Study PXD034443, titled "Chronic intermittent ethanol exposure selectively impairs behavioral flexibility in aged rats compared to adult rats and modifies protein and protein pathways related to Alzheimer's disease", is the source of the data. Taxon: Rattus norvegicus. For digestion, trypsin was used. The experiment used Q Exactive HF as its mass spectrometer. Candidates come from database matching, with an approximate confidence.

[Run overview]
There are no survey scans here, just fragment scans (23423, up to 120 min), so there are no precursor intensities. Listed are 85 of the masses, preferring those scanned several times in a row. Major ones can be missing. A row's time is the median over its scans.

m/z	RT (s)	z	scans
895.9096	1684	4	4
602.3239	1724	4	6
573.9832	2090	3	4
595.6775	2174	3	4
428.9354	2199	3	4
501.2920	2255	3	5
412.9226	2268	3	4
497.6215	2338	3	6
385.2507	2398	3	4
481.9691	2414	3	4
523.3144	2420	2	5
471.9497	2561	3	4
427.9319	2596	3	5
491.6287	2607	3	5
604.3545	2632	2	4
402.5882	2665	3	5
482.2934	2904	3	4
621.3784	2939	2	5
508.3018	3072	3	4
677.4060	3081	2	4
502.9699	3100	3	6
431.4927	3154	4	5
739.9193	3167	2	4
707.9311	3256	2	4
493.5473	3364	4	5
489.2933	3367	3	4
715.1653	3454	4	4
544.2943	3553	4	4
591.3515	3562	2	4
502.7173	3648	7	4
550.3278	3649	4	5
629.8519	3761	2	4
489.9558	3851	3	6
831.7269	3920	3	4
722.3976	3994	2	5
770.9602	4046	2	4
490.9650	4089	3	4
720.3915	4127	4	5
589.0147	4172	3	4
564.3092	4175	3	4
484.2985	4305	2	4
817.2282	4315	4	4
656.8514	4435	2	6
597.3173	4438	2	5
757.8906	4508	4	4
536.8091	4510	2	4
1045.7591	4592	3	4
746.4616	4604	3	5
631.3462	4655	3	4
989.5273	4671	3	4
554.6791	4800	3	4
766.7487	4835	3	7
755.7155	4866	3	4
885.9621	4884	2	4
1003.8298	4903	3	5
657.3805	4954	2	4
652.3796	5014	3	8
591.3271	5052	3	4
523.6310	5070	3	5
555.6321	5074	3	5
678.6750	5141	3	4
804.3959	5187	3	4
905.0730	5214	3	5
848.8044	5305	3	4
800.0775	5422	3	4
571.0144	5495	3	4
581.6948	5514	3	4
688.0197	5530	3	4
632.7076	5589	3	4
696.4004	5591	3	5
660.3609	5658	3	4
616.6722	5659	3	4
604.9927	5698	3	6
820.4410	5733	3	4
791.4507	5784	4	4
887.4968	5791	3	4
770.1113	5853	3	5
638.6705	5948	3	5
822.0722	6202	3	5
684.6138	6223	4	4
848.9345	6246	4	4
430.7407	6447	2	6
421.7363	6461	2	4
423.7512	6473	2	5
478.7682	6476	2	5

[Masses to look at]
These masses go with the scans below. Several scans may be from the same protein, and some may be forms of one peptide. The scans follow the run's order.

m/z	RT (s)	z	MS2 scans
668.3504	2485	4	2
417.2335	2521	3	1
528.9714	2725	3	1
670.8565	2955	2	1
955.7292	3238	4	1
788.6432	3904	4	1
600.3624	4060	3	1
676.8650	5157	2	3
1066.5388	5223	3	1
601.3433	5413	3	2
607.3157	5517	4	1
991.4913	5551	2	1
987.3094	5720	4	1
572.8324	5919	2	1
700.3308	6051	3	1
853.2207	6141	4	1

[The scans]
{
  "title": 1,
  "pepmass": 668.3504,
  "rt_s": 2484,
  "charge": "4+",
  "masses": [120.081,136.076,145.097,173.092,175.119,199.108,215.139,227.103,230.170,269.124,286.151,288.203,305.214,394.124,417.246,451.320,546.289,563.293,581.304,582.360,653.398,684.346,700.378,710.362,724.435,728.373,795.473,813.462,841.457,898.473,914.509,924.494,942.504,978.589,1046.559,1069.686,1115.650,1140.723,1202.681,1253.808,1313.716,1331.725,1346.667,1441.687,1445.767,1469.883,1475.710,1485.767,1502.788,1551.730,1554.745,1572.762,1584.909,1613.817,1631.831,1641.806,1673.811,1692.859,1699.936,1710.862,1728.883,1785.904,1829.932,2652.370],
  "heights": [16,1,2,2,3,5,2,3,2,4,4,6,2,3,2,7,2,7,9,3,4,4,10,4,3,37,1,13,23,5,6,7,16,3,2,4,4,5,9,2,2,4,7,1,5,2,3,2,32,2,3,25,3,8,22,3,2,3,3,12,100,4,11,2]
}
Possible identities:
- ERPPTFLTPEGNESHK(tmtpro)EELR (95%)
From: Neuronal cell adhesion molecule (Nrcam, P97686)
Marked peaks:
mz,ion
1728.883,y12
728.373,b6
1502.788,y10
841.457,b7
1631.831,y11
120.081,F immonium
942.504,b8
813.462,a7
1710.862,y12-H2O
1829.932,y13
700.378,a6
1202.681,y7
581.304,b5
1613.817,y11-H2O
563.293,b5-H2O
924.494,b8-H2O
914.509,a8
288.203,y2
1445.767,y9
199.108,internal PT
1115.650,y6
269.124,b2-NH3
710.362,b6-H2O
286.151,b2
1331.725,y8
978.589,y5
175.119,y1
227.103,internal PE
1485.767,y10-NH3
546.289,y4
305.214,tag ion
1313.716,y8-H2O
215.139,internal LT
417.246,y3

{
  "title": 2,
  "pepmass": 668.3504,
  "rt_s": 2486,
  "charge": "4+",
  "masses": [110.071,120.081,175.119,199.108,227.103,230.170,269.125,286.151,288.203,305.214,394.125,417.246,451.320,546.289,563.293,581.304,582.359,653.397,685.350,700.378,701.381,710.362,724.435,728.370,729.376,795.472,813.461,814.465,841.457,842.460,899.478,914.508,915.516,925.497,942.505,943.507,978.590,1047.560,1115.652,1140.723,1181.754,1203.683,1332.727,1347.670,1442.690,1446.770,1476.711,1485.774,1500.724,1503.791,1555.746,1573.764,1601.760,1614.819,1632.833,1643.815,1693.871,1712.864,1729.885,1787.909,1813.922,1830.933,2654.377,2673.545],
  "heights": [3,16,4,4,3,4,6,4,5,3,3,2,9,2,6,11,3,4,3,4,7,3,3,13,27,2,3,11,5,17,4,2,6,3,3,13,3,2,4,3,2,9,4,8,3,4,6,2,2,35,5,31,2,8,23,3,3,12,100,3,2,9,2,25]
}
Same precursor as scan 1 and at about the same time. Shared peaks include scan 1's b7, b8, y1, y2, y3, y4, y5 and y6.
Possible identities:
- ERPPTFLTPEGNESHK(tmtpro)EELR (99%)
From: Neuronal cell adhesion molecule (Nrcam, P97686)
Marked peaks:
mz,ion
120.081,F immonium
728.370,b6
581.304,b5
1614.819,y11-NH3
563.293,b5-H2O
269.125,b2-NH3
841.457,b7
288.203,y2
1555.746,b14
175.119,y1
286.151,b2
700.378,a6
1115.652,y6
813.461,a7
710.362,b6-H2O
942.505,b8
978.590,y5
305.214,tag ion
110.071,H immonium
1485.774,y10-NH3
914.508,a8
546.289,y4
417.246,y3

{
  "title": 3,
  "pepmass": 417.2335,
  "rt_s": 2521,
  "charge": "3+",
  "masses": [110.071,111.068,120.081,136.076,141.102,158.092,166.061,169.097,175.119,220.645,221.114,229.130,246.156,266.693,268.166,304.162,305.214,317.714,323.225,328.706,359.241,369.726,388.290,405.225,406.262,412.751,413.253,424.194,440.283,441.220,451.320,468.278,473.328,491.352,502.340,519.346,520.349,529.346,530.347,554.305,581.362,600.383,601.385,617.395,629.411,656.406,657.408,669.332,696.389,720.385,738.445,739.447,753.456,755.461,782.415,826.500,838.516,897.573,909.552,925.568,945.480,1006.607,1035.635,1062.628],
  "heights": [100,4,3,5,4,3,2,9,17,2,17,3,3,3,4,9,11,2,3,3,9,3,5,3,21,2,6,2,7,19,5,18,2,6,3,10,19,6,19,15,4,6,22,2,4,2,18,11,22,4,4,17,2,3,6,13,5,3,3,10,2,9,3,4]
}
Possible identities:
- (tmtpro)-YLDIHER (99%)
From: Mitochondrial import inner membrane translocase subunit Tim10 (Timm10, P62074)
Marked peaks:
mz,ion
110.071,H immonium
696.389,b3
441.220,y3
468.278,b1
221.114,y3²⁺
175.119,y1
554.305,y4
669.332,y5
305.214,tag ion
304.162,y2
440.283,a1
782.415,y6
136.076,Y immonium
581.362,b2
158.092,y1-NH3
424.194,y3-NH3

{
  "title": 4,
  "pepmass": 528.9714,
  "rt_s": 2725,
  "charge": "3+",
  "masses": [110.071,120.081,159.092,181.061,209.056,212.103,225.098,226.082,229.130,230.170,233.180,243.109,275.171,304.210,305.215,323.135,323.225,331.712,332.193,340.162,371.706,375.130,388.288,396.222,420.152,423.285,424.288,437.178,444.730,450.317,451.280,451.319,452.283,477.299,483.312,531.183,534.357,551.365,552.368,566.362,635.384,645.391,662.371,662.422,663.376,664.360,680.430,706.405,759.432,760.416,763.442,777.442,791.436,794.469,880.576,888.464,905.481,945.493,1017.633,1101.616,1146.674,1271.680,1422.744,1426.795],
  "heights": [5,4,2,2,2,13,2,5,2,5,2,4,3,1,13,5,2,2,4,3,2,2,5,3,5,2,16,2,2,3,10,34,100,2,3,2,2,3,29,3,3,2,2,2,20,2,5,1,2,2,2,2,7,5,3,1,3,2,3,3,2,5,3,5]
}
Possible identities:
- (tmtpro)-FPNQNQTK(tmtpro) (99%)
From: Cytochrome c oxidase subunit 6B1 (Cox6b1, A6JA04)
Marked peaks:
mz,ion
452.283,b1
451.319,y1
552.368,y2
663.376,b3
424.288,a1
212.103,internal PN
305.215,tag ion
791.436,b4
680.430,y3
794.469,y4
243.109,internal NQ
120.081,F immonium
635.384,a3
340.162,internal PNQ
905.481,b5
777.442,y4-NH3
331.712,y3-H2O²⁺
534.357,y2-H2O
763.442,a4
662.422,y3-H2O

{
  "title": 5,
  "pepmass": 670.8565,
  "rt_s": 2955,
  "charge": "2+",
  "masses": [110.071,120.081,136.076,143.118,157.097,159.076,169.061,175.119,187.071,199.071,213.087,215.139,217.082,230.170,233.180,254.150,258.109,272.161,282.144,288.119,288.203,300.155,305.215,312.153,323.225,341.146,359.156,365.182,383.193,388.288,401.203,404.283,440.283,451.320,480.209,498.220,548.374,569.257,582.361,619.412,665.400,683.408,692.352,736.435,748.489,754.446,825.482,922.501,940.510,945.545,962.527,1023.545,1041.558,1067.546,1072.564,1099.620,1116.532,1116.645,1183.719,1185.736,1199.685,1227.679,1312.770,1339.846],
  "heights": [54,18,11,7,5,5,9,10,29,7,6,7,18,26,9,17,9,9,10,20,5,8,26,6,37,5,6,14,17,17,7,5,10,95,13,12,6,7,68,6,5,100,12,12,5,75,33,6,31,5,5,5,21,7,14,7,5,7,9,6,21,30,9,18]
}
Possible identities:
- EGITDAATMK(tmtpro) (99%)
From: RAC-gamma serine/threonine-protein kinase (Akt3, Q63484)
Marked peaks:
mz,ion
683.408,y3
451.320,y1
754.446,y4
582.361,y2
825.482,y5
940.510,y6
187.071,b2
305.215,tag ion
1041.558,y7
288.119,internal TDA
217.082,internal TD
383.193,b4-H2O
498.220,b5-H2O
736.435,y4-H2O
282.144,b3-H2O
169.061,b2-H2O
272.161,a3
258.109,internal DAA
300.155,b3
215.139,internal IT
199.071,internal TD-H2O
401.203,b4
569.257,b6-H2O
359.156,internal TDAA
922.501,y6-H2O
1023.545,y7-H2O
665.400,y3-H2O
159.076,a2

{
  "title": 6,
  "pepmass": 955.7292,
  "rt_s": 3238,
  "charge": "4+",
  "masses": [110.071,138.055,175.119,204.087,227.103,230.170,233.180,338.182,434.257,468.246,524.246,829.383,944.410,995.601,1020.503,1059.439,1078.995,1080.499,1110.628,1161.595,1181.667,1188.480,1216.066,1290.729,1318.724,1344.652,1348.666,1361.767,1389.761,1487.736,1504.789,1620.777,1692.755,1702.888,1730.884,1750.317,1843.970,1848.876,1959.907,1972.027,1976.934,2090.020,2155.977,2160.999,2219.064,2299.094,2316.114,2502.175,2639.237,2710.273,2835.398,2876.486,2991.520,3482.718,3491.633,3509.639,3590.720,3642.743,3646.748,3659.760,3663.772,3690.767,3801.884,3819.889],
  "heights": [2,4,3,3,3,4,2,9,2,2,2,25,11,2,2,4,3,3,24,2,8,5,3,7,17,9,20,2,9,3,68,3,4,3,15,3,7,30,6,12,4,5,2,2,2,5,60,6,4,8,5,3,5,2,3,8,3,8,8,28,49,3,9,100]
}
Possible identities:
- (tmtpro)-EK(tmtpro)EDAHADPEIQPMK(tmtpro)EDDGTFGEYR (99%)
From: a variant or close relative of Neuronal cell adhesion molecule (Nrcam, P97686)
Marked peaks:
mz,ion
3819.889,precursor
1504.789,b8
2316.114,y17
1848.876,y13
829.383,y7
1110.628,b4
1318.724,b6
1730.884,b10
1972.027,b12
944.410,y8
1389.761,b7
338.182,y2
2710.273,y21
1181.667,b5
1290.729,a6
1843.970,b11
1959.907,y14-NH3
2502.175,y19
2090.020,y15
2991.520,b18
2299.094,y17-NH3
1188.480,y10
1976.934,y14
1059.439,y9
2639.237,y20
175.119,y1
1702.888,a10
1620.777,y11
227.103,internal PE
2876.486,b17
1216.066,y18²⁺
3482.718,b23
1020.503,internal PMK(tmtpro)EDD
524.246,y4
110.071,H immonium
1361.767,a7
434.257,b1
468.246,internal PEIQ
995.601,b3
2219.064,y16

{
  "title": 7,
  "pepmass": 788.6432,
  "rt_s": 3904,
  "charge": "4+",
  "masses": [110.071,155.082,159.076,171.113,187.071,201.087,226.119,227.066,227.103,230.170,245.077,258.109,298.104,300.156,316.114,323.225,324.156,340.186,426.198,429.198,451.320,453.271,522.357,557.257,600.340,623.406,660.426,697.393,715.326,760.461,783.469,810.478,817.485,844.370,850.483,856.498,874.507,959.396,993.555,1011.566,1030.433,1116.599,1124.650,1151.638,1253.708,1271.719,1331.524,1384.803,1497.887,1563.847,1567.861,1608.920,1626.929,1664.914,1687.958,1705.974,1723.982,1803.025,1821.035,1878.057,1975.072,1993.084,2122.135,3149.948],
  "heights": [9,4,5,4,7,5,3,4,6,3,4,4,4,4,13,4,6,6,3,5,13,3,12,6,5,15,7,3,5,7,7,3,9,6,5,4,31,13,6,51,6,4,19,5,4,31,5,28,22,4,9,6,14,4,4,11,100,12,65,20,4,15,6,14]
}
Possible identities:
- IGEEQSAEDAEDGPPELLFIHGGHTAK(tmtpro) (99%)
From: Histone-binding protein RBBP7 (Rbbp7, Q71UF4)
Marked peaks:
mz,ion
1723.982,y13
1821.035,y14
1011.566,y7
874.507,y6
1271.719,y9
1384.803,y10
1497.887,y11
1878.057,y15
1124.650,y8
1993.084,y16
623.406,y3
1626.929,y12
959.396,b9
316.114,internal GEE
451.320,y1
522.357,y2
1803.025,y14-H2O
1705.974,y13-H2O
817.485,y5
110.071,H immonium
760.461,y4
187.071,internal GE
993.555,y7-H2O
340.186,internal PEL
227.103,internal PE
1608.920,y12-H2O
1030.433,b10
324.156,internal PPE
2122.135,y17
844.370,b8
557.257,b5
159.076,internal SA
1331.524,b13
201.087,internal AE
715.326,b7
600.340,internal PELLF
429.198,b4
300.156,b3
155.082,internal GP
245.077,internal ED
171.113,b2
856.498,y6-H2O
1975.072,y16-H2O
1253.708,y9-H2O
227.066,internal ED-H2O
258.109,internal EQ
298.104,internal GEE-H2O
697.393,internal PPELLF
453.271,internal PELL

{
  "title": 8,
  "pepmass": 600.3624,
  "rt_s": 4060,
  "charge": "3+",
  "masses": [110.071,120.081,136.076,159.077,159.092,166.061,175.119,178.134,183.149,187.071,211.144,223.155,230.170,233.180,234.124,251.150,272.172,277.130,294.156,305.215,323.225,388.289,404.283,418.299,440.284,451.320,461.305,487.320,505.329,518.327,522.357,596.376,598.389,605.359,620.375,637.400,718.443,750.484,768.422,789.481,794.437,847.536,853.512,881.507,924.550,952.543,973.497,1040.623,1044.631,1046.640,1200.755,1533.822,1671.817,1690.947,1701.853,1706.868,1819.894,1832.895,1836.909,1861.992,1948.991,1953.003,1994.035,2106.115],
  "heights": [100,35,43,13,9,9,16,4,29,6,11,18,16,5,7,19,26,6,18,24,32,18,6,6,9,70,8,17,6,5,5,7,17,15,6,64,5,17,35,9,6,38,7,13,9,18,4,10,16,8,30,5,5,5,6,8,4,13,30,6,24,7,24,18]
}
Possible identities:
- YK(tmtpro)GDLAPLWK(tmtpro) (99%)
From: Regulator of nonsense transcripts 1 (Upf1, A0A0U1RS25)
Marked peaks:
mz,ion
451.320,y1
637.400,y2
136.076,Y immonium
847.536,y4
768.422,b4
305.215,tag ion
952.543,b6
750.484,y3
605.359,internal K(tmtpro)GD
881.507,b5
159.092,W immonium
924.550,a6
596.376,b2
853.512,a5
620.375,y2-NH3
718.443,internal K(tmtpro)GDL

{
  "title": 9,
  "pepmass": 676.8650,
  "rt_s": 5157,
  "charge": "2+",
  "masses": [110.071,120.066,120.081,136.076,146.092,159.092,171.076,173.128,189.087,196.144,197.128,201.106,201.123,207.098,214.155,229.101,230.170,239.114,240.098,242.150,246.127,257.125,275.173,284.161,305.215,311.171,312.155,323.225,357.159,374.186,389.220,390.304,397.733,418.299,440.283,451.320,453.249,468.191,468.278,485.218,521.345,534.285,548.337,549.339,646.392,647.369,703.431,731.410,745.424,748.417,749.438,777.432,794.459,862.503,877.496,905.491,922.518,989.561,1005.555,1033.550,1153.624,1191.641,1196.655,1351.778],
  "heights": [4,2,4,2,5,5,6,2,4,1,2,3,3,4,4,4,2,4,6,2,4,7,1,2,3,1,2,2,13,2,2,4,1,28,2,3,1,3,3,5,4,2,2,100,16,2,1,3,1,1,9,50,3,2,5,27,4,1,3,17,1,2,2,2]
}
Possible identities: unassigned

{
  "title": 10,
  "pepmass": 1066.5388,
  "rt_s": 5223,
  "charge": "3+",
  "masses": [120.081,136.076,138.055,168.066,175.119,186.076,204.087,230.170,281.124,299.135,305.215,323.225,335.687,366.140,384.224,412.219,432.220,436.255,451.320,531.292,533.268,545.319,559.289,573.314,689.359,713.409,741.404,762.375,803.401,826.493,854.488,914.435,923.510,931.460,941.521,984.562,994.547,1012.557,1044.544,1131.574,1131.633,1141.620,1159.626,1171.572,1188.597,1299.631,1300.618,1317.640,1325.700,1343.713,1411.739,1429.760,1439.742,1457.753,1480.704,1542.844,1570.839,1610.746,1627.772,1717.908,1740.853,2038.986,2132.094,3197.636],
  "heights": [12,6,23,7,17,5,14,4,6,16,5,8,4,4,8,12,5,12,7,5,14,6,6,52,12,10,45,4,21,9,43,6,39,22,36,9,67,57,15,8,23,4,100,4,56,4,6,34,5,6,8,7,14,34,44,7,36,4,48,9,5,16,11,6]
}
Possible identities:
- (tmtpro)-MHPALSAFPSNIFYEGSLQNGVTAADR (99%)
From: Regulator of nonsense transcripts 1 (Upf1, A0A0U1RS25)
Marked peaks:
mz,ion
1159.626,b8
994.547,b7-H2O
1012.557,b7
1188.597,y12
573.314,b2
1627.772,y15
741.404,b4
1480.704,y14
854.488,b5
923.510,b6-H2O
1570.839,b12
941.521,b6
1317.640,y13
1457.753,b11
1131.633,a8
931.460,y9
803.401,y8
175.119,y1
2038.986,y19
299.135,internal PSN
1044.544,y10
1439.742,b11-H2O
533.268,y5
412.219,internal PSNI
689.359,y7
436.255,b1
120.081,F immonium
713.409,a4
1717.908,b13
826.493,a5
984.562,a7
1131.574,y11
1542.844,a12
1429.760,a11
545.319,a2
1343.713,b10
914.435,y9-NH3
1300.618,y13-NH3
136.076,Y immonium
281.124,internal PSN-H2O
559.289,internal PSNIF
432.220,y4
1325.700,b10-H2O
1740.853,y16
305.215,tag ion
1610.746,y15-NH3
1299.631,y13-H2O
1141.620,b8-H2O
335.687,b3²⁺
1171.572,y12-NH3

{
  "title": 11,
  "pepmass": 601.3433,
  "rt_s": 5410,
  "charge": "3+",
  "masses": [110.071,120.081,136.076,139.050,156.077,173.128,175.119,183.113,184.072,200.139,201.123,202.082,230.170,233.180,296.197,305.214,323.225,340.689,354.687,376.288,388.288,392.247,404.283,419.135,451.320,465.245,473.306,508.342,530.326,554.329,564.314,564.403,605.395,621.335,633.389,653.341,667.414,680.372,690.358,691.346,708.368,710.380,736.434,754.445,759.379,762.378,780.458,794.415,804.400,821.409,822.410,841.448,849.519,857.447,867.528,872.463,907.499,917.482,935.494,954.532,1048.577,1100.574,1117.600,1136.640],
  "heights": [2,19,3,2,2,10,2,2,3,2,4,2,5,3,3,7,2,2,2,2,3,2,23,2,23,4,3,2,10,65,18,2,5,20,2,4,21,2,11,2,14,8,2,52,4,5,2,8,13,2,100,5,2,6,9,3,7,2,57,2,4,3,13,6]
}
Possible identities: none found

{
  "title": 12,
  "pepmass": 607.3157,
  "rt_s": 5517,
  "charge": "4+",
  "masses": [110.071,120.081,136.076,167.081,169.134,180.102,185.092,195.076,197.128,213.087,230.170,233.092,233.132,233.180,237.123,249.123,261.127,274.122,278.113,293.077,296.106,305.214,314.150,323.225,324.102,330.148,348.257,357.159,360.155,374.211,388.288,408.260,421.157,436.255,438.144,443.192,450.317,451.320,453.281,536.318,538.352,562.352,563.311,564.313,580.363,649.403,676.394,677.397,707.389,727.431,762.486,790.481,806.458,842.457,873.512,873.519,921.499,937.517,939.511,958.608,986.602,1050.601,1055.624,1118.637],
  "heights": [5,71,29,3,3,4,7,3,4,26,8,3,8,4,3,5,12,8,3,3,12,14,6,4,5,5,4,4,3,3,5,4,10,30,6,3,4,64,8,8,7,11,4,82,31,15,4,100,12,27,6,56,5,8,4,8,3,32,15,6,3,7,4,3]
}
Possible identities:
- (tmtpro)-MQLIM(ox)LC(cam)YNPDFEK(tmtpro) (99%)
From: Glutathione S-transferase Mu 1 (Gstm1, P04905)
Marked peaks:
mz,ion
677.397,b3
564.313,b2
120.081,F immonium
451.320,y1
790.481,b4
937.517,b5
580.363,y2
436.255,b1
136.076,Y immonium
727.431,y3
213.087,internal PD
649.403,a3
939.511,y5
305.214,tag ion
261.127,internal IM(ox)
296.106,internal C(cam)Y-CO
562.352,y2-H2O
421.157,internal M(ox)LC(cam)
233.132,internal IM(ox)-CO
873.519,b5-CH4SO
842.457,y4
274.122,internal LC(cam)
536.318,a2
185.092,internal PD-CO
1050.601,b6
762.486,a4
438.144,internal C(cam)YN
324.102,internal C(cam)Y
408.260,a1
374.211,internal LIM(ox)
360.155,internal PDF
278.113,internal YN
986.602,b6-CH4SO
921.499,y5-H2O

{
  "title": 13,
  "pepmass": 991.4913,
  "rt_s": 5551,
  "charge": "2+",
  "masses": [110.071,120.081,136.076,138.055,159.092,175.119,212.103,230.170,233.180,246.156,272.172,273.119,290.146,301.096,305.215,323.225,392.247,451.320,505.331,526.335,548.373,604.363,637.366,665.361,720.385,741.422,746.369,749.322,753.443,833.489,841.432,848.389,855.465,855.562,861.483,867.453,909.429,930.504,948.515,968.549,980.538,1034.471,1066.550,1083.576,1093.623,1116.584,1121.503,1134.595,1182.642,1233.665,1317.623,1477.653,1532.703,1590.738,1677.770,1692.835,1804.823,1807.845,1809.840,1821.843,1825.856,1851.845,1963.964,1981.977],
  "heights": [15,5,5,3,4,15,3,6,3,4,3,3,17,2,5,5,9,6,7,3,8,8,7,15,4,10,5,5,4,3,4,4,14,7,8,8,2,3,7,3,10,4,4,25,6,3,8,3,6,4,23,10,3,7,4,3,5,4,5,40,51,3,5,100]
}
Possible identities:
- (tmtpro)-SLC(cam)PVSWVSAWDDR (99%)
From: Cytochrome c oxidase subunit 6B1 (Cox6b1, A6JA04)
Marked peaks:
mz,ion
1981.977,precursor
1317.623,y11
290.146,y2
665.361,b3
175.119,y1
1477.653,y12
392.247,b1
861.483,b5
1121.503,y9
1590.738,y13
637.366,a3
505.331,b2
948.515,b6
749.322,y6
305.215,tag ion
1233.665,b8
159.092,W immonium
1034.471,y8
848.389,y7
930.504,b6-H2O
1116.584,b7-H2O
273.119,y2-NH3
1134.595,b7
1692.835,b12
833.489,a5

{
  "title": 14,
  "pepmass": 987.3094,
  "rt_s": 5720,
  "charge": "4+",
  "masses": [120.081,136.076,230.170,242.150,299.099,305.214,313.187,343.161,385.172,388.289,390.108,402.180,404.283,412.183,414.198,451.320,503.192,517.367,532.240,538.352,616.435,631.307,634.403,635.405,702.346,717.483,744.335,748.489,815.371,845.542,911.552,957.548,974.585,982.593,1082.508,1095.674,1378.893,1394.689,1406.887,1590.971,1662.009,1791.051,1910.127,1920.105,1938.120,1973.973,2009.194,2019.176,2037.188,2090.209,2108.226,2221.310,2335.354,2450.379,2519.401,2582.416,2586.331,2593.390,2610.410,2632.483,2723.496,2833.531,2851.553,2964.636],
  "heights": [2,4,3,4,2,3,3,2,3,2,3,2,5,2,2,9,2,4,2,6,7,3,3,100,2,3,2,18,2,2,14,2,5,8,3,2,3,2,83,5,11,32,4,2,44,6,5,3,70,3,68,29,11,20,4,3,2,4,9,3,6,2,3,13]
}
Possible identities:
- (tmtpro)-VLVTQEK(tmtpro)PSAEFVALNDC(cam)LQLAYLPSK(tmtpro) (99%)
From: WD repeat domain 11 (Wdr11, A0A8I6ACB1)
Marked peaks:
mz,ion
635.405,y3
1406.887,b7
2037.188,b13
2108.226,b14
1938.120,b12
1791.051,b11
2221.310,b15
2450.379,b17
748.489,y4
911.552,y5
2964.636,b21
1662.009,b10
2335.354,b16
2610.410,b18
451.320,y1
982.593,y6
616.435,b3
538.352,y2
2723.496,b19
1590.971,b9
2009.194,a13
404.283,b1
974.585,b6
1910.127,a12
136.076,Y immonium
517.367,b2
2593.390,b18-NH3
242.150,internal LQ
2019.176,b13-H2O
2090.209,b14-H2O
385.172,internal PSAE
2582.416,a18
717.483,b4
631.307,internal PSAEFV
390.108,internal NDC(cam)
1378.893,a7
2851.553,b20
305.214,tag ion
313.187,internal QLA
2833.531,b20-H2O
120.081,F immonium
845.542,b5
1095.674,y7
1920.105,b12-H2O
503.192,internal LNDC(cam)
402.180,internal C(cam)LQ
532.240,internal PSAEF
414.198,internal ALND
343.161,internal LND

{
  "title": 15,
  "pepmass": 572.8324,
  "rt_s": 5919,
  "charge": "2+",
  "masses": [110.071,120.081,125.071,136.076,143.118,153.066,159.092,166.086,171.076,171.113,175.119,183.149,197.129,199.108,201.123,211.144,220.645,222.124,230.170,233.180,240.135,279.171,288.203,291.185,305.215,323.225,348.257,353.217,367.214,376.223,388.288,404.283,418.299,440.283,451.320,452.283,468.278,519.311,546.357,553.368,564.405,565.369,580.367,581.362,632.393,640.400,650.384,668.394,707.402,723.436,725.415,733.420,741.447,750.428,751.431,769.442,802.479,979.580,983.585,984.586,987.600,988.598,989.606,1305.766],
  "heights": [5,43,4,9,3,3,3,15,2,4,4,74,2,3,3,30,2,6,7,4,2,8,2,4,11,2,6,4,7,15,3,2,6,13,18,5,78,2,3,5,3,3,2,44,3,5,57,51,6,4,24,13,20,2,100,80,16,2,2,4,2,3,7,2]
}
Possible identities:
- (tmtpro)-YLSTPIF (99%)
From: Glutathione S-transferase Mu 1 (Gstm1, P04905)
Marked peaks:
mz,ion
751.431,b4-H2O
769.442,b4
468.278,b1
183.149,internal PI-CO
650.384,b3-H2O
668.394,b3
581.362,b2
120.081,F immonium
211.144,internal PI
741.447,a4
166.086,y1
376.223,y3
440.283,a1
305.215,tag ion
136.076,Y immonium
279.171,y2
553.368,a2
640.400,a3
171.113,internal TP-CO
201.123,internal LS
199.108,internal TP
979.580,b6

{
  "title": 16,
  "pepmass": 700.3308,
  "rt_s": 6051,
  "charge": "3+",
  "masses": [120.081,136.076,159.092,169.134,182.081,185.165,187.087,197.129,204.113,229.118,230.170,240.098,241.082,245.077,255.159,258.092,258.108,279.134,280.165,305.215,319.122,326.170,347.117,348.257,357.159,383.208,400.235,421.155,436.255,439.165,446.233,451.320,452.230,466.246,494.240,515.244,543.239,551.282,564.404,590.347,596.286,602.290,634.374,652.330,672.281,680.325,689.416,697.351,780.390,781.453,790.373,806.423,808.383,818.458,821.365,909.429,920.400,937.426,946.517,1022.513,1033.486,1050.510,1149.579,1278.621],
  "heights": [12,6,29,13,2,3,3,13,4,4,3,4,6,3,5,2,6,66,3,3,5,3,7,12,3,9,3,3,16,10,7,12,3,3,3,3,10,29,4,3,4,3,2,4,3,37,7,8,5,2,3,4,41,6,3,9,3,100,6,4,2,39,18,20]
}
Possible identities:
- (tmtpro)-MDEQELVEPVWC(cam)PY (99%)
From: WD repeat domain 11 (Wdr11, A0A8I6ACB1)
Marked peaks:
mz,ion
937.426,b5
279.134,y2
808.383,b4
1050.510,b6
680.325,b3
551.282,b2
159.092,W immonium
1278.621,b8
1149.579,b7
436.255,b1
169.134,internal PV-CO
197.129,internal PV
543.239,internal PVWC(cam)
439.165,y3
383.208,internal PVW
909.429,a5
347.117,internal WC(cam)
136.076,Y immonium
258.108,internal EQ
319.122,internal WC(cam)-CO
780.390,a4
1022.513,a6
229.118,internal VE
652.330,a3
240.098,internal EQ-H2O
245.077,internal DE
421.155,y3-H2O
305.215,tag ion
920.400,b5-NH3
821.365,y6
790.373,b4-H2O
326.170,internal VEP
1033.486,b6-NH3
182.081,y1
258.092,internal C(cam)P

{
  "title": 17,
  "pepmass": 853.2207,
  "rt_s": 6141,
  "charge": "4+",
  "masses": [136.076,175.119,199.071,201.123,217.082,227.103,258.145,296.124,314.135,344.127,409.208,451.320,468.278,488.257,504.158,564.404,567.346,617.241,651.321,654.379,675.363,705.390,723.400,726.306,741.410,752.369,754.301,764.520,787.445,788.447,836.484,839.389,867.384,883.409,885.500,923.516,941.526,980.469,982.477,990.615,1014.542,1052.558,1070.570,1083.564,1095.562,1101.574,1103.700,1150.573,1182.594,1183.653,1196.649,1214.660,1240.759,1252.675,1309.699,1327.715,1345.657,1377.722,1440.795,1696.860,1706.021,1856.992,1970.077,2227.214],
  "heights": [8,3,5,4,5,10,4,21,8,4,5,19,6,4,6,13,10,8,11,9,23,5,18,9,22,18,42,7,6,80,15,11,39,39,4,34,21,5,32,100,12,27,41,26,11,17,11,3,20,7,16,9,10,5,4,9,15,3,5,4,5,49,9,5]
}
Possible identities:
- (tmtpro)-YVSSLSELSGLIPMDC(cam)IHIPESIIK(tmtpro) (99%)
From: Protein prune homolog 2 (Prune2, Q5BJR4)
Marked peaks:
mz,ion
990.615,y6
1856.992,y13
754.301,internal PMDC(cam)IH
1070.570,b7
923.516,b6-H2O
1052.558,b7-H2O
741.410,b4
296.124,internal PES-H2O
941.526,b6
451.320,y1
723.400,b4-H2O
836.484,b5-H2O
564.404,y2
1103.700,y7
1240.759,y8
227.103,internal PE
567.346,b2
1970.077,y14
1327.715,b10
654.379,b3
314.135,internal PES
617.241,internal PMDC(cam)I
136.076,Y immonium
1183.653,b8
764.520,y4
504.158,internal PMDC(cam)
468.278,b1
217.082,internal SE
2227.214,y17
1252.675,b9-H2O
199.071,internal SE-H2O
1440.795,b11
344.127,internal PMD
201.123,internal SL
1309.699,b10-H2O
258.145,internal LSG

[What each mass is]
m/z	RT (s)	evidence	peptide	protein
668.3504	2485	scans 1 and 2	ERPPTFLTPEGNESHK(tmtpro)EELR	Nrcam
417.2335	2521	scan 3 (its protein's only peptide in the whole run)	(tmtpro)-YLDIHER	Timm10 (rests on one peptide)
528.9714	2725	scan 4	(tmtpro)-FPNQNQTK(tmtpro)	Cox6b1
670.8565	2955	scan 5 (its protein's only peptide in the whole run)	EGITDAATMK(tmtpro)	Akt3 (rests on one peptide)
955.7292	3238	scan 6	(tmtpro)-EK(tmtpro)EDAHADPEIQPMK(tmtpro)EDDGTFGEYR	a variant or close relative of Nrcam
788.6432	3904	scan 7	IGEEQSAEDAEDGPPELLFIHGGHTAK(tmtpro)	Rbbp7
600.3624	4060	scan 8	YK(tmtpro)GDLAPLWK(tmtpro)	Upf1
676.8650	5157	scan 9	unknown	-
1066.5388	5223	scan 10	(tmtpro)-MHPALSAFPSNIFYEGSLQNGVTAADR	Upf1
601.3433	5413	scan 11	unknown	-
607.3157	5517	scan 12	(tmtpro)-MQLIM(ox)LC(cam)YNPDFEK(tmtpro)	Gstm1
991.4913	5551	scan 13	(tmtpro)-SLC(cam)PVSWVSAWDDR	Cox6b1
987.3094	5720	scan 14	(tmtpro)-VLVTQEK(tmtpro)PSAEFVALNDC(cam)LQLAYLPSK(tmtpro)	Wdr11
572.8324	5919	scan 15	(tmtpro)-YLSTPIF	Gstm1
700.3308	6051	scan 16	(tmtpro)-MDEQELVEPVWC(cam)PY	Wdr11
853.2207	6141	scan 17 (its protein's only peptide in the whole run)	(tmtpro)-YVSSLSELSGLIPMDC(cam)IHIPESIIK(tmtpro)	Prune2 (rests on one peptide)

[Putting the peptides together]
- Scans 1, 2 and 6: 2 peptides of Neuronal cell adhesion molecule (Nrcam, P97686) or of its close relatives.
- Scans 4 and 13: 2 peptides of Cytochrome c oxidase subunit 6B1 (Cox6b1, A6JA04). These scans cover residues 21-28 and 63-76 of its 85 residues.
- Scans 8 and 10: 2 peptides of Regulator of nonsense transcripts 1 (Upf1, A0A0U1RS25). These scans cover residues 372-381 and 710-736 of its 1124 residues.
- Scans 12 and 15: 2 peptides of Glutathione S-transferase Mu 1 (Gstm1, P04905). These scans cover residues 109-122 and 203-209 of its 218 residues.
- Scans 14 and 16: 2 peptides of WD repeat domain 11 (Wdr11, A0A8I6ACB1). These scans cover residues 230-256 and 832-845 of its 1224 residues.